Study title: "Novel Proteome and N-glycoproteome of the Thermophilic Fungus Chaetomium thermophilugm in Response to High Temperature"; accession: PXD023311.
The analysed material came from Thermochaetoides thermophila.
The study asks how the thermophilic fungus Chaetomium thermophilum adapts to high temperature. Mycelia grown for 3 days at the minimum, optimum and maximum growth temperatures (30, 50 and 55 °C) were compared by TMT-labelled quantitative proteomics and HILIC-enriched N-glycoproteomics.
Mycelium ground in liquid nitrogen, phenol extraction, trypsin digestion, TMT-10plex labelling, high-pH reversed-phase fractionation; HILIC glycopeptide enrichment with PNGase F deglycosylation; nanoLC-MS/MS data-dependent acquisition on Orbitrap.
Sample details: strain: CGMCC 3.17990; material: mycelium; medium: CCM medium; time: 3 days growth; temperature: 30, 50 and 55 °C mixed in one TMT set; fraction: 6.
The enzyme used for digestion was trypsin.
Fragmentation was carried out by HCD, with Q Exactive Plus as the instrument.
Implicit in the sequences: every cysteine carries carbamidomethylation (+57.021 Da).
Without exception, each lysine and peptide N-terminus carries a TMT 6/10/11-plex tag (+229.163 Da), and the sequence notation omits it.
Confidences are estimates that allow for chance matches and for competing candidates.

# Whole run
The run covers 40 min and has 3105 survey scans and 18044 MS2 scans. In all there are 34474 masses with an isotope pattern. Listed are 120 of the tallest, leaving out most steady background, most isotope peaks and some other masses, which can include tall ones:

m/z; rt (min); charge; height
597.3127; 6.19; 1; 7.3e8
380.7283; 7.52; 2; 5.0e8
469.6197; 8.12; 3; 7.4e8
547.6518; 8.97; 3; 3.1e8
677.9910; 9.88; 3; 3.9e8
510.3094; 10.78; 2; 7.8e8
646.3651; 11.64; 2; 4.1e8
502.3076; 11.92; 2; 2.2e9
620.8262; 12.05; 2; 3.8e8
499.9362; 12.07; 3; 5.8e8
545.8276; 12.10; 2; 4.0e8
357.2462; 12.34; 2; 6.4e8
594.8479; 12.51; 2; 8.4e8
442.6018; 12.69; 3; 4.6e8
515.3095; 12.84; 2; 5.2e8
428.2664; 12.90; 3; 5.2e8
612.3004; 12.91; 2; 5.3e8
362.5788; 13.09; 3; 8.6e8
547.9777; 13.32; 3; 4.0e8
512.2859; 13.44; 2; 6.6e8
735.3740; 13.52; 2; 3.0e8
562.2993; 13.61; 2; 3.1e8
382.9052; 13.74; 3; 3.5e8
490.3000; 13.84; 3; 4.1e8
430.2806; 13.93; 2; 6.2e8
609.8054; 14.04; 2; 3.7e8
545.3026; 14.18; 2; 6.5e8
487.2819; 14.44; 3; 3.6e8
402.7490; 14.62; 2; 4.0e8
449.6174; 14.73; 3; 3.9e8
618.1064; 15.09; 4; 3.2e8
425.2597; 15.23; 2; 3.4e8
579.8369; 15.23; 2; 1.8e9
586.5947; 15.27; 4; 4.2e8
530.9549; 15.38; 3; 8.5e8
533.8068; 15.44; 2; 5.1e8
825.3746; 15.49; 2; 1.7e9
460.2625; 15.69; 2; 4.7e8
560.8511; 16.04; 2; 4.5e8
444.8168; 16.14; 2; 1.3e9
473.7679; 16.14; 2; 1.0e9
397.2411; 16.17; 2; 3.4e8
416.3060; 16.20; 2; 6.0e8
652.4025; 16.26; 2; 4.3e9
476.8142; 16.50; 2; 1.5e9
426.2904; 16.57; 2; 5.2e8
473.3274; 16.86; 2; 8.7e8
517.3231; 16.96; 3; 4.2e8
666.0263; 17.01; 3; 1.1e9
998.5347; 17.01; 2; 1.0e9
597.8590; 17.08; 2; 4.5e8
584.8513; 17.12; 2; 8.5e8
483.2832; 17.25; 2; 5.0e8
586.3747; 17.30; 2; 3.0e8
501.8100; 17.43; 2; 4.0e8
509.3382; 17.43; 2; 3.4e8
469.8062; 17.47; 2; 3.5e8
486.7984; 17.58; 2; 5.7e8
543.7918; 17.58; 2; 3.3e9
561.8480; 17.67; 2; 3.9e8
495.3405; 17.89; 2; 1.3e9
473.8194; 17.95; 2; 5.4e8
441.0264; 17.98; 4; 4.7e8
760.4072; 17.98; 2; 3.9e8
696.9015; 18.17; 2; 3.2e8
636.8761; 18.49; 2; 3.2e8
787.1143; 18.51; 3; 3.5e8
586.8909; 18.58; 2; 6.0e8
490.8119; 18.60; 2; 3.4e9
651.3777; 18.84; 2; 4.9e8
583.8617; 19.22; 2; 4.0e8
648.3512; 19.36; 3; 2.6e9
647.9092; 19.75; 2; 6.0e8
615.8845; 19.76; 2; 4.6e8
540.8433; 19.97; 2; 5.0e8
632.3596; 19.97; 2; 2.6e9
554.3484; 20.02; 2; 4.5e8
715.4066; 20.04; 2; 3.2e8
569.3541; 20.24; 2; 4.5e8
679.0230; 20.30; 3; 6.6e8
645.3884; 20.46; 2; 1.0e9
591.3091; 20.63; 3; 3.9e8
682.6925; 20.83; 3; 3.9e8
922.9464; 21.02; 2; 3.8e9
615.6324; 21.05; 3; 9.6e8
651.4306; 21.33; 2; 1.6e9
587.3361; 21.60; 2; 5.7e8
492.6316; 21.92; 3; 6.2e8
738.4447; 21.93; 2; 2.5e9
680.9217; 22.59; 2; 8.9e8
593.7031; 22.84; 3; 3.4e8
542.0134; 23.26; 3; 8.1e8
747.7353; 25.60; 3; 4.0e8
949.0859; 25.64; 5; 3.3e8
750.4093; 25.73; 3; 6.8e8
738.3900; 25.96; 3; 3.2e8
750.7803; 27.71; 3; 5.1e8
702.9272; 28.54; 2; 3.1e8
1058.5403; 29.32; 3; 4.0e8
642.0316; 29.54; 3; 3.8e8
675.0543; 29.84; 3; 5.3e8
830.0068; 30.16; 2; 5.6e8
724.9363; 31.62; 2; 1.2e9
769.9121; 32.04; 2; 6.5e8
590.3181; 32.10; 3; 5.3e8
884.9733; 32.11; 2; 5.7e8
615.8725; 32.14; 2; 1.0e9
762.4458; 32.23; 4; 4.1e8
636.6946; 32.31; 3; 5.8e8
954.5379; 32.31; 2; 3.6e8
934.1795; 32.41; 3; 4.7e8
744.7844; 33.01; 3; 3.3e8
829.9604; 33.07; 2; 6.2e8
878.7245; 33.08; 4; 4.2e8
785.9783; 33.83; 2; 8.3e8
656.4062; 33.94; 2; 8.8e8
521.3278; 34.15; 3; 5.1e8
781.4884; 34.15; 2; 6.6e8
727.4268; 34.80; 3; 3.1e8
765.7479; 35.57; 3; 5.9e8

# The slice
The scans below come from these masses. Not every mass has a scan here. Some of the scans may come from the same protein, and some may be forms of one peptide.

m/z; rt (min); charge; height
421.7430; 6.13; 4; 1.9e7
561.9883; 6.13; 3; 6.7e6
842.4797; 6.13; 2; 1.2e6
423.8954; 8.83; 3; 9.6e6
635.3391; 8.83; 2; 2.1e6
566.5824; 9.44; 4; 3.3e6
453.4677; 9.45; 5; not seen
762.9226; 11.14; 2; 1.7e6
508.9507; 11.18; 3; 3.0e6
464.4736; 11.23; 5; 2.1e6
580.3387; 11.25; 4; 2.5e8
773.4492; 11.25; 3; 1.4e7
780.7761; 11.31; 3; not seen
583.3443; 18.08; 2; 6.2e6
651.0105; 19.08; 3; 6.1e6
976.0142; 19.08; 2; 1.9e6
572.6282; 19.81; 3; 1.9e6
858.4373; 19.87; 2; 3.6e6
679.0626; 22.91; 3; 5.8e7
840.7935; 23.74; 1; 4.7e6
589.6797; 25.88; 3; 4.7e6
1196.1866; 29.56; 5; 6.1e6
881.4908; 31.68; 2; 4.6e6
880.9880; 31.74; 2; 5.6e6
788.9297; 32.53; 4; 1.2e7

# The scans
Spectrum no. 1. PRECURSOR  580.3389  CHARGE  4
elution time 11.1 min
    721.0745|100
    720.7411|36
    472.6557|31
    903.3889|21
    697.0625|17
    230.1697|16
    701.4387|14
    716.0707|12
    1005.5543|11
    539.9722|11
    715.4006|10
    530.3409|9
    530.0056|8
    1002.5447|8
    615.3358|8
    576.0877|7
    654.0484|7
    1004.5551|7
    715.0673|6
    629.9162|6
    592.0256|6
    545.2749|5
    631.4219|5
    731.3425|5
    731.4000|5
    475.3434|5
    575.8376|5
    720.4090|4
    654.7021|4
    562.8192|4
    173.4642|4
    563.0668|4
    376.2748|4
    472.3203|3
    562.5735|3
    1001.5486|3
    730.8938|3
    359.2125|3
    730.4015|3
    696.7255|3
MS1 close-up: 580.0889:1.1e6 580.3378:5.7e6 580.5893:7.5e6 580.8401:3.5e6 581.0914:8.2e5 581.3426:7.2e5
Assignments:
376.27,y1 +K
475.34,y2 +V
701.44,y4 +PE
472.66,y6^3+ +KK
530.01,y8^3+ +GD
592.03,y10^3+ +GE
654.05,y12^3+ +GE
359.21,b1 +E
545.27,b3 +GE
731.34,b5 +GE
903.39,b7 +GD
539.97,b9^3+ +KK
615.34,b11^3+ +PE
575.84,p-H2O^4+
576.09,p-NH3^4+
230.17,cleaved tag
530.34,y8^3+ isotope
Putative peptide: EGEGEGDKKPEVK
ID confidence: 99%
Source protein: Polyadenylate-binding protein (CTHT_0042990, G0SAP2, Chaetomium thermophilum)

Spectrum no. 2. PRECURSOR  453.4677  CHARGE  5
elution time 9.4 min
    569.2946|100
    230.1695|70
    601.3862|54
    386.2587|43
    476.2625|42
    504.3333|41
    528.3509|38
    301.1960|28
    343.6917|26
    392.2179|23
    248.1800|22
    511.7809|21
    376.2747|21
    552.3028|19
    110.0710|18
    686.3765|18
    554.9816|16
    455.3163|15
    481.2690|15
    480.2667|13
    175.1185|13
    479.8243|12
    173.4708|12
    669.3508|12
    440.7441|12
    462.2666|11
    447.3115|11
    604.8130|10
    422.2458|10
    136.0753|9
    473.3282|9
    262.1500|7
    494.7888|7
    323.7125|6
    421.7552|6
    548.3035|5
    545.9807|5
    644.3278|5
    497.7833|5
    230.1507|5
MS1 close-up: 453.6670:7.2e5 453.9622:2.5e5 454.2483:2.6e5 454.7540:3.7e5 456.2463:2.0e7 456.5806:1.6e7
Assignments:
376.27,y1 +K
447.31,y2 +A
504.33,y3 +G
601.39,y4 +P
301.20,y4^2+
479.82,y5^2+ +K
528.35,y6^2+ +P
686.38,b4
343.69,b4^2+
392.22,b5^2+ +P
440.74,b6^2+ +P
476.26,b7^2+ +A
511.78,b8^2+ +A
569.29,b9^2+ +D
604.81,b10^2+ +A
554.98,b12^3+ +PK
669.35,b4-NH3
644.33,b11-H2O^2+
455.32,int(PK)
230.17,cleaved tag
Putative peptide: RDANPPAADAPKPGAK
ID confidence: 99%
Source protein: Elongation factor 1-alpha (CTHT_0042620, G0SAK6, Chaetomium thermophilum)

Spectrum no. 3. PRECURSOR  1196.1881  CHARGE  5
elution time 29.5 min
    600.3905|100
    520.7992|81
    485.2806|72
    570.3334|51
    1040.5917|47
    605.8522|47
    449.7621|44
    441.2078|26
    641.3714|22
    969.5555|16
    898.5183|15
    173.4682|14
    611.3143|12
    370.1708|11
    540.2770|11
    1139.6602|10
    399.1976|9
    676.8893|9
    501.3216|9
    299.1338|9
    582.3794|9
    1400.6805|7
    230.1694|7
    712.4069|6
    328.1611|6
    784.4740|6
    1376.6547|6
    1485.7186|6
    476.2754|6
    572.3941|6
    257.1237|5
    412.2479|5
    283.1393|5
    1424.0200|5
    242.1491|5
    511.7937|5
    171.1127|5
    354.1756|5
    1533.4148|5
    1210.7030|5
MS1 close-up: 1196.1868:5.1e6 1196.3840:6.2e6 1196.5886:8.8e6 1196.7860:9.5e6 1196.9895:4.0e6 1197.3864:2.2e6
Assignments: nothing assigned
Putative peptide: none found

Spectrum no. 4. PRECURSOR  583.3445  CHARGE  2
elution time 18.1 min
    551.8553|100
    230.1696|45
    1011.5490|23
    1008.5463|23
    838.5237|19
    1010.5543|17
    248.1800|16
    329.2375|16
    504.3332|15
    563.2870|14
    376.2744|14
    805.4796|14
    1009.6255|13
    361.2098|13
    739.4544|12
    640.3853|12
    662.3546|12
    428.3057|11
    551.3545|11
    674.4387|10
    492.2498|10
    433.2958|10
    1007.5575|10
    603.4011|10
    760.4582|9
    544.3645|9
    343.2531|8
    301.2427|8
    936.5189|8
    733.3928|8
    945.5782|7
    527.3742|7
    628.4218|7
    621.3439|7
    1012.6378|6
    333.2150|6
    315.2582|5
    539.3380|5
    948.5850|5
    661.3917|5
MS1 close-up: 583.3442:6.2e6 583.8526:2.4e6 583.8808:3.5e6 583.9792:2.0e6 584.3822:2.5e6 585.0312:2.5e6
Assignments:
376.27,y1 +K
433.30,y2 +G
504.33,y3 +A
603.40,y4 +V
674.44,y5 +A
805.48,y6 +M
361.21,b1 +M
492.25,b2 +M
563.29,b3 +A
662.35,b4 +V
733.39,b5 +A
333.22,a1
230.17,cleaved tag
Putative peptide: MMAVAGK
ID confidence: 99%
Source protein: Elongation factor 1-alpha (CTHT_0042620, G0SAK6, Chaetomium thermophilum)

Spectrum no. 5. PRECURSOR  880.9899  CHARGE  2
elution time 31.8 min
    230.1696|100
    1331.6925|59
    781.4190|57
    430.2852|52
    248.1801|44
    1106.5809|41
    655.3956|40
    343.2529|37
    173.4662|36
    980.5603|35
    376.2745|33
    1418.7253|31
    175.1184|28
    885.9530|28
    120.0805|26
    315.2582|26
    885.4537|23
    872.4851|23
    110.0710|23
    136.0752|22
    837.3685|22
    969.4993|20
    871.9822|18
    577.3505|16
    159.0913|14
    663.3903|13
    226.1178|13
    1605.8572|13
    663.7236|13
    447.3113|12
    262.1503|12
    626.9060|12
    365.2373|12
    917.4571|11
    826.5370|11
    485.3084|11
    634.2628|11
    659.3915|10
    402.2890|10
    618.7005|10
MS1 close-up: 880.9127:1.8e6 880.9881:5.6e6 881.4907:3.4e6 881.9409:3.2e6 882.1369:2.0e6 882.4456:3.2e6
Assignments:
175.12,y1 +R
262.15,y2 +S
781.42,y7
1106.58,y10 +PLD
1331.69,y12 +PQ
1418.73,y13 +S
343.25,b1 +L
430.29,b2 +S
655.40,b4 +PQ
980.56,b7 +PLD
315.26,a1
402.29,a2
871.98,p-H2O^2+
226.12,int(PQ)
120.08,immonium F
230.17,cleaved tag
872.49,p-H2O^2+ isotope
Putative peptide: LSPQPLDFLTSASR
ID confidence: 90%
Source protein: Trafficking protein particle complex II-specific subunit 65 IgD3 domain-containing protein (CTHT_0059970, G0SEW8, Chaetomium thermophilum)

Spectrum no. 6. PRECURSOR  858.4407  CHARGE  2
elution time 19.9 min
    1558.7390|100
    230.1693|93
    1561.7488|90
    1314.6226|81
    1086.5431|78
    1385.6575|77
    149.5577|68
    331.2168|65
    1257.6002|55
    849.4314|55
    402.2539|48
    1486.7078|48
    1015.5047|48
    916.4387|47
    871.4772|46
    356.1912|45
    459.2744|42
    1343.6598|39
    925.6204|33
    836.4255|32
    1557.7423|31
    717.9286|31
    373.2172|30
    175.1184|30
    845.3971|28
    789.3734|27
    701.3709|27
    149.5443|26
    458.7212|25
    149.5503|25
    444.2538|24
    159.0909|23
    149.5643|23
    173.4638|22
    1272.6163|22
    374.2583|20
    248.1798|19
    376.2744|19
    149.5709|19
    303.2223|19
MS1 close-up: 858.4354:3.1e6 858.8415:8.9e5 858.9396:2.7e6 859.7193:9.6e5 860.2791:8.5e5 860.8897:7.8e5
Assignments:
175.12,y1 +R
373.22,y3 +PT
444.25,y4 +A
701.37,y6 +AW
871.48,y8 +AV
1257.60,y11 +PCE
1314.62,y12 +G
1385.66,y13 +A
331.22,b1 +T
402.25,b2 +A
459.27,b3 +G
845.40,b6 +PCE
916.44,b7 +A
1015.50,b8 +V
1086.54,b9 +A
1272.62,b10 +W
1343.66,b11 +A
356.19,y3-NH3
303.22,a1
374.26,a2
849.43,p-H2O^2+
159.09,immonium W
230.17,cleaved tag
Putative peptide: TAGPCEAVAWAPTR
ID confidence: 99%
Source protein: WD40 repeat-containing protein (CTHT_0010010, G0S0H2, Chaetomium thermophilum)

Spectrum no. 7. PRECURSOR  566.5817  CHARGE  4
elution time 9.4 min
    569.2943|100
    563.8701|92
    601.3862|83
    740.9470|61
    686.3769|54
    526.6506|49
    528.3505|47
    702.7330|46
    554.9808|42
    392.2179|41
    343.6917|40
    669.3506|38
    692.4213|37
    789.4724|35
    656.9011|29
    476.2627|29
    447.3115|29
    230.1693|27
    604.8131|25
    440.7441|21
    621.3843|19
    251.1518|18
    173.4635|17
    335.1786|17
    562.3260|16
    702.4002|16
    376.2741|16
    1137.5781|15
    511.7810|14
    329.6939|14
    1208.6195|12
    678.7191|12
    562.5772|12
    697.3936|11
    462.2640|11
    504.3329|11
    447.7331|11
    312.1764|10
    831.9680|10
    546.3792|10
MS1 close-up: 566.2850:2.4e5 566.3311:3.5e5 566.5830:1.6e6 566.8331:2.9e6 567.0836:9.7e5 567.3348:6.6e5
Same neutral mass as scan 2, in a different charge state and at about the same time. Shared peaks include scan 2's b9^2+, b10^2+, b12^3+, y1, y2, y3, y4 and y6^2+.
Assignments:
376.27,y1 +K
447.31,y2 +A
504.33,y3 +G
601.39,y4 +P
528.35,y6^2+ +PK
563.87,y7^2+ +A
621.38,y8^2+ +D
656.90,y9^2+ +A
692.42,y10^2+ +A
740.95,y11^2+ +P
789.47,y12^2+ +P
526.65,y12^3+
251.15,b2^2+ +RD
686.38,b4 +AN
343.69,b4^2+
392.22,b5^2+ +P
440.74,b6^2+ +P
476.26,b7^2+ +A
511.78,b8^2+ +A
1137.58,b9 +D
569.29,b9^2+
1208.62,b10 +A
604.81,b10^2+
831.97,b12^2+ +PK
554.98,b12^3+
669.35,b4-NH3
335.18,b4-NH3^2+
562.33,p-NH3^4+
230.17,cleaved tag
562.58,p-NH3^4+ isotope
Putative peptide: RDANPPAADAPKPGAK
ID confidence: 99%
Source protein: Elongation factor 1-alpha (CTHT_0042620, G0SAK6, Chaetomium thermophilum)

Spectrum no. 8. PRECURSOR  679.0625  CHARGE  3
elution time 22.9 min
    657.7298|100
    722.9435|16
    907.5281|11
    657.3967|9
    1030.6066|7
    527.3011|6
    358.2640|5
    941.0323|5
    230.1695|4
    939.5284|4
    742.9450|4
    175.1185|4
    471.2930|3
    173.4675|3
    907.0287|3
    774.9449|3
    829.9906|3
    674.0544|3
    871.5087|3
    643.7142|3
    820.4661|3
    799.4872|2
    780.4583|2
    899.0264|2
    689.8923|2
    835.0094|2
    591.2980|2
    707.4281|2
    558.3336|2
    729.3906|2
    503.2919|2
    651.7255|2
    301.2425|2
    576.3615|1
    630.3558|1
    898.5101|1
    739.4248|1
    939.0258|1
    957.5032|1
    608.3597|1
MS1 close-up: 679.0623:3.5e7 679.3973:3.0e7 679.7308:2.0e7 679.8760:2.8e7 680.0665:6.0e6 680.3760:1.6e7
Assignments:
175.12,y1 +R
558.33,y5
657.40,y6 +V
820.47,y7 +Y
1030.61,y9 +PL
722.94,y11^2+ +GK
780.46,y12^2+ +D
829.99,y13^2+ +V
591.30,b3 +M[Oxidation]VD
503.29,b5^2+ +GK
608.36,b7^2+ +PL
689.89,b8^2+ +Y
739.42,b9^2+ +V
774.94,b10^2+ +A
527.30,b3-CH4SO
657.73,p-CH4SO^3+
230.17,cleaved tag
Putative peptide: M[Oxidation]VDGKPLYVALAQR
ID confidence: 99%
Source protein: Polyadenylate-binding protein (CTHT_0042990, G0SAP2, Chaetomium thermophilum)

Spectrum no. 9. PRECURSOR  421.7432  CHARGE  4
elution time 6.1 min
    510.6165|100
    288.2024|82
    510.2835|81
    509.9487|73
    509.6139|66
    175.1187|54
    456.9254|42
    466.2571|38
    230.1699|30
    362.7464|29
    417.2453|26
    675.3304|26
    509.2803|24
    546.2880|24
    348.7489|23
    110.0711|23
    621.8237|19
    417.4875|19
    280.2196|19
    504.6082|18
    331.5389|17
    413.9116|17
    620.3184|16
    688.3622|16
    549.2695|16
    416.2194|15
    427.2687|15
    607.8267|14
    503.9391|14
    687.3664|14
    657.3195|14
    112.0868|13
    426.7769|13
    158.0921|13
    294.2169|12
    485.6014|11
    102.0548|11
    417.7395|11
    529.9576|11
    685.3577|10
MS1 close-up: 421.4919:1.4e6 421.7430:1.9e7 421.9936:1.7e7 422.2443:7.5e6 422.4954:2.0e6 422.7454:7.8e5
Assignments:
175.12,y1 +R
288.20,y2 +L
417.25,y3 +E
546.29,y4 +E
675.33,y5 +E
416.22,y6^2+ +R
549.27,y8^2+ +HE
294.22,b1^2+ +K
362.75,b2^2+ +H
427.27,b3^2+ +E
466.26,b7^3+
158.09,y1-NH3
657.32,y5-H2O
417.49,p-NH3^4+
102.05,immonium E
110.07,immonium H
112.09,immonium R-NH3
230.17,cleaved tag
417.74,p-NH3^4+ isotope
Putative peptide: KHEREEELR
ID confidence: 99%
Source protein: Polyadenylate-binding protein (CTHT_0042990, G0SAP2, Chaetomium thermophilum)

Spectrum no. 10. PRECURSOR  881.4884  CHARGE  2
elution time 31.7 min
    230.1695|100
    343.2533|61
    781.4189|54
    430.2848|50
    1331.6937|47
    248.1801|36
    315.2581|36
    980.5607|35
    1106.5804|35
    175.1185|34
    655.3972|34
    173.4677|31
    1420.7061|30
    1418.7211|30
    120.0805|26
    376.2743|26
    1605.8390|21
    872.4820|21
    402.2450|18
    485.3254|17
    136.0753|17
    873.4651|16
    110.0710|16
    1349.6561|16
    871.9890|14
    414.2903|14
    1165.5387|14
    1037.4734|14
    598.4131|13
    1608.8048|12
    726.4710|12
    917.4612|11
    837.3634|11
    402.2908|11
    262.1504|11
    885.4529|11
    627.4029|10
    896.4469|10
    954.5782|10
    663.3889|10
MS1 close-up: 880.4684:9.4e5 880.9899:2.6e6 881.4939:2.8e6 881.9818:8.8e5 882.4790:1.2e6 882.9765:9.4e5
Assignments:
175.12,y1 +R
262.15,y2 +S
781.42,y7
896.45,y8 +D
1106.58,y10 +PL
1331.69,y12 +PQ
1418.72,y13 +S
343.25,b1 +L
430.28,b2 +S
655.40,b4 +PQ
980.56,b7 +PLD
315.26,a1
402.29,a2
627.40,a4
871.99,p-H2O^2+
872.48,p-NH3^2+
120.08,immonium F
230.17,cleaved tag
Putative peptide: LSPQPLDFLTSASR with an M+1 precursor
ID confidence: 99%
Source protein: Trafficking protein particle complex II-specific subunit 65 IgD3 domain-containing protein (CTHT_0059970, G0SEW8, Chaetomium thermophilum)

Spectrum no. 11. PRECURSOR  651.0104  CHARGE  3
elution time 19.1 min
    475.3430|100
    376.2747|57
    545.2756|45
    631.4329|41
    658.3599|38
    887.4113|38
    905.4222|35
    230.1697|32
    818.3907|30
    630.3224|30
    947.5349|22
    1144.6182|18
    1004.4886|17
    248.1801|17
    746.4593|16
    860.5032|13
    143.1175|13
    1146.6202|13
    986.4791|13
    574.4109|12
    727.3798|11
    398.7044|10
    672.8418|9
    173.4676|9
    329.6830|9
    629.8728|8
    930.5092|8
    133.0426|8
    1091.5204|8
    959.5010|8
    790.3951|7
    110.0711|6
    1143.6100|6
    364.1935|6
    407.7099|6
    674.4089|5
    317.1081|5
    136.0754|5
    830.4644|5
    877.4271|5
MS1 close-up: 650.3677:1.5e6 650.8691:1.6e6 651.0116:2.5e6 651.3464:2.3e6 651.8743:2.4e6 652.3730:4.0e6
Assignments:
376.27,y1 +K
475.34,y2 +V
574.41,y3 +V
631.43,y4 +G
746.46,y5 +D
860.50,y6 +N
947.53,y7 +S
545.28,b3 +DAE
658.36,b4 +L
818.39,b5 +C
905.42,b6 +S
1004.49,b7 +V
1091.52,b8 +S
930.51,y7-NH3
887.41,b6-H2O
986.48,b7-H2O
790.40,a5
877.43,a6
317.11,int(SND)
133.04,immonium C(cam)
230.17,cleaved tag
Putative peptide: DAELCSVSNDGVVK
ID confidence: 99%
Source protein: WD40 repeat-containing protein (CTHT_0010010, G0S0H2, Chaetomium thermophilum)

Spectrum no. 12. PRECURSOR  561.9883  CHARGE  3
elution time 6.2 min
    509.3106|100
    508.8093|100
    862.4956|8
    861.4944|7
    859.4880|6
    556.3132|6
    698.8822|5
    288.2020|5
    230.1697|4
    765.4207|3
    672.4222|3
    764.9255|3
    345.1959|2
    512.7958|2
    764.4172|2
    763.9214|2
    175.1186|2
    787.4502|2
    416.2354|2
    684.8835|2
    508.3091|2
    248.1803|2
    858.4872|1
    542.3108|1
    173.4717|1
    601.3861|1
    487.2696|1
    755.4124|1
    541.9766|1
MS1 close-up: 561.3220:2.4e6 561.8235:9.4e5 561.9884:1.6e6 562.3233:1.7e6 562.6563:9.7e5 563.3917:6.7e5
Assignments:
175.12,y1 +R
288.20,y2 +L
698.88,b7^2+
755.41,b8^2+ +L
556.31,p-NH3^3+
230.17,cleaved tag
Putative peptide: KHEREEELR
ID confidence: 90%
Source protein: Polyadenylate-binding protein (CTHT_0042990, G0SAP2, Chaetomium thermophilum)

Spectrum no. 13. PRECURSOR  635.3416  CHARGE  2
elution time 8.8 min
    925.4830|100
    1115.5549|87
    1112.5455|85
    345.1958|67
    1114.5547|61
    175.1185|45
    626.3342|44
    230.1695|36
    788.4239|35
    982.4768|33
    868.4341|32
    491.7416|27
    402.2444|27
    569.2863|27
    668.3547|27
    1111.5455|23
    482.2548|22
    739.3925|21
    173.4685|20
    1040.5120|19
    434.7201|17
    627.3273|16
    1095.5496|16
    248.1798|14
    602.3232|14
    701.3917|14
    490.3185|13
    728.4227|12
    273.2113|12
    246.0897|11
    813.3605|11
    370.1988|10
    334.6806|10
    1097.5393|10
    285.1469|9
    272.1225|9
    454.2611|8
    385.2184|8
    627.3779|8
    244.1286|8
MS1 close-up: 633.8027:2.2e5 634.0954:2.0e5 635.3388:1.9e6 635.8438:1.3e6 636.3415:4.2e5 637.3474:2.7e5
Assignments:
175.12,y1 +R
402.24,y3 +NL
602.32,y5 +AE
701.39,y6 +V
788.42,y7 +S
925.48,y8 +H
345.20,b1 +D
482.25,b2 +H
569.29,b3 +S
668.35,b4 +V
334.68,b4^2+
739.39,b5 +A
370.20,b5^2+
868.43,b6 +E
434.72,b6^2+
982.48,b7 +N
491.74,b7^2+
1095.55,b8 +L
385.22,y3-NH3
454.26,a2
626.33,p-H2O^2+
230.17,cleaved tag
Putative peptide: DHSVAENLR
ID confidence: 99%
Source protein: Enoyl CoA hydratase-like protein (CTHT_0052590, G0SDQ2, Chaetomium thermophilum)

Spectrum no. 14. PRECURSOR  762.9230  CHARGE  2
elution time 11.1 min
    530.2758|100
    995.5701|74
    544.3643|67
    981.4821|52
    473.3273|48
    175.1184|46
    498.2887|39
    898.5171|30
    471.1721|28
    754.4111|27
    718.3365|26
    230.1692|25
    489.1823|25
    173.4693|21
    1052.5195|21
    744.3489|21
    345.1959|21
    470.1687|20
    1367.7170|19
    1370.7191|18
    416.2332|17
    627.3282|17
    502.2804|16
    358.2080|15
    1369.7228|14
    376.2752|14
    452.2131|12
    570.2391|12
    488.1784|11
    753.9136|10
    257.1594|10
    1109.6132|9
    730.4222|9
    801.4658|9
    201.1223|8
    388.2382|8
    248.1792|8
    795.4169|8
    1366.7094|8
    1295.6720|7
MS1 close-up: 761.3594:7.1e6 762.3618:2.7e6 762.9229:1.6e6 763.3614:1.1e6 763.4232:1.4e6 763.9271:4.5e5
Assignments:
376.28,y1 +K
473.33,y2 +P
544.36,y3 +A
730.42,y5 +AD
801.47,y6 +A
898.52,y7 +P
995.57,y8 +P
498.29,y8^2+
1109.61,y9 +N
345.20,b1 +D
416.23,b2 +A
530.28,b3 +N
627.33,b4 +P
795.42,b6 +PA
981.48,b8 +AD
1052.52,b9 +A
388.24,a2
502.28,a3
753.91,p-H2O^2+
754.41,p-NH3^2+
452.21,int(PPAAD)
230.17,cleaved tag
Putative peptide: DANPPAADAPK
ID confidence: 99%
Source protein: Elongation factor 1-alpha (CTHT_0042620, G0SAK6, Chaetomium thermophilum)

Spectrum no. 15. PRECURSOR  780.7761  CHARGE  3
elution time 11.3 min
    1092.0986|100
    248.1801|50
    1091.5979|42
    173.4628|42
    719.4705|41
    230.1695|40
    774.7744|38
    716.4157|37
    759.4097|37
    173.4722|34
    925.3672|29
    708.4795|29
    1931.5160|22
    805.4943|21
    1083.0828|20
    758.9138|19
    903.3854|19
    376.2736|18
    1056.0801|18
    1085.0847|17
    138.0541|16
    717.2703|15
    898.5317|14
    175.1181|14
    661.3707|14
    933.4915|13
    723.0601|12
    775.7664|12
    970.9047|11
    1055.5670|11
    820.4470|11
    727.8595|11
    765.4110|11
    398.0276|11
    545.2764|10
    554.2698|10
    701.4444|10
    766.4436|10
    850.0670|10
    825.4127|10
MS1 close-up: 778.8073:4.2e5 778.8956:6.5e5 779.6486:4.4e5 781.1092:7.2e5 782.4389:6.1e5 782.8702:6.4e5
Against scan 1, this peptide measures about 21.98 Da heavier. The peaks in common include scan 1's b3, y1 and y4. Shifted by that mass, divided by the ion's charge: that scan's b7 to 925.37, y12^3+ to 661.37.
Assignments:
376.27,y1 +K
701.44,y4 +PEV
708.48,y6^2+ +KK
805.49,y8^2+ +GD[Cation:Na]
898.53,y10^2+ +GE
661.37,y12^3+ +GE
545.28,b3 +EGE
925.37,b7
820.45,b9^2+ +KK
933.49,b11^2+ +PE
774.77,p-H2O^3+
230.17,cleaved tag
Putative peptide: EGEGEGDKKPEVK with a sodium ion in place of a proton (+21.982 Da) (unlocalised)
ID confidence: 90%
Source protein: Polyadenylate-binding protein (CTHT_0042990, G0SAP2, Chaetomium thermophilum)

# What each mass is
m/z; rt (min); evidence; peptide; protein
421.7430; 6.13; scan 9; KHEREEELR; Polyadenylate-binding protein (G0SAP2)
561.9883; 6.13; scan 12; KHEREEELR; Polyadenylate-binding protein (G0SAP2)
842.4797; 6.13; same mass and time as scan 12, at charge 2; KHEREEELR; Polyadenylate-binding protein (G0SAP2)
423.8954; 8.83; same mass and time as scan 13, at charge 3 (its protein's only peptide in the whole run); DHSVAENLR; Enoyl CoA hydratase-like protein (G0SDQ2) (rests on one peptide)
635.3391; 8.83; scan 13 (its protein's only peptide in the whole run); DHSVAENLR; Enoyl CoA hydratase-like protein (G0SDQ2) (rests on one peptide)
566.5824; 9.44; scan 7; RDANPPAADAPKPGAK; Elongation factor 1-alpha (G0SAK6)
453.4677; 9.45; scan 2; RDANPPAADAPKPGAK; Elongation factor 1-alpha (G0SAK6)
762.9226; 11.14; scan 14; DANPPAADAPK; Elongation factor 1-alpha (G0SAK6)
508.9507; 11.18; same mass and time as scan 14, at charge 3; DANPPAADAPK; Elongation factor 1-alpha (G0SAK6)
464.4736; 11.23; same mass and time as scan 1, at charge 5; EGEGEGDKKPEVK; Polyadenylate-binding protein (G0SAP2)
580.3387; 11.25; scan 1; EGEGEGDKKPEVK; Polyadenylate-binding protein (G0SAP2)
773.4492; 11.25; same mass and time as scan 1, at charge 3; EGEGEGDKKPEVK; Polyadenylate-binding protein (G0SAP2)
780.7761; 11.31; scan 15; EGEGEGDKKPEVK + a sodium ion in place of a proton (+21.982 Da) (site open); Polyadenylate-binding protein (G0SAP2)
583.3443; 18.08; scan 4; MMAVAGK; Elongation factor 1-alpha (G0SAK6)
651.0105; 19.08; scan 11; DAELCSVSNDGVVK; WD40 repeat-containing protein (G0S0H2)
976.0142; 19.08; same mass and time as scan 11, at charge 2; DAELCSVSNDGVVK; WD40 repeat-containing protein (G0S0H2)
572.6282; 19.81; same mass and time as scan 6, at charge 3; TAGPCEAVAWAPTR; WD40 repeat-containing protein (G0S0H2)
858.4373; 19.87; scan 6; TAGPCEAVAWAPTR; WD40 repeat-containing protein (G0S0H2)
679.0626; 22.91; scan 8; M[Oxidation]VDGKPLYVALAQR; Polyadenylate-binding protein (G0SAP2)
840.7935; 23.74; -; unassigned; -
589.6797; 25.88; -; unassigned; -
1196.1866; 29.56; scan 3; unassigned; -
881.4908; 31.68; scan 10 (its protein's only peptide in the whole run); LSPQPLDFLTSASR with an M+1 precursor; Trafficking protein particle complex II-specific subunit 65 IgD3 domain-containing protein (G0SEW8) (rests on one peptide)
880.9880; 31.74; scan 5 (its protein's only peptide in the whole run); LSPQPLDFLTSASR; Trafficking protein particle complex II-specific subunit 65 IgD3 domain-containing protein (G0SEW8) (rests on one peptide)
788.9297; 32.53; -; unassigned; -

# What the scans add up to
- Scans 1, 8, 9, 12 and 15: 3 peptides of Polyadenylate-binding protein (CTHT_0042990, G0SAP2, Chaetomium thermophilum). These scans cover residues 327-335, 412-424 and 458-471 of its 777 residues.
- Scans 2, 4, 7 and 14: 3 peptides of Elongation factor 1-alpha (CTHT_0042620, G0SAK6, Chaetomium thermophilum). These scans cover residues 138-153 and 520-526 of its 718 residues.
- Scans 6 and 11: 2 peptides of WD40 repeat-containing protein (CTHT_0010010, G0S0H2, Chaetomium thermophilum). These scans cover residues 96-109 and 305-318 of its 339 residues.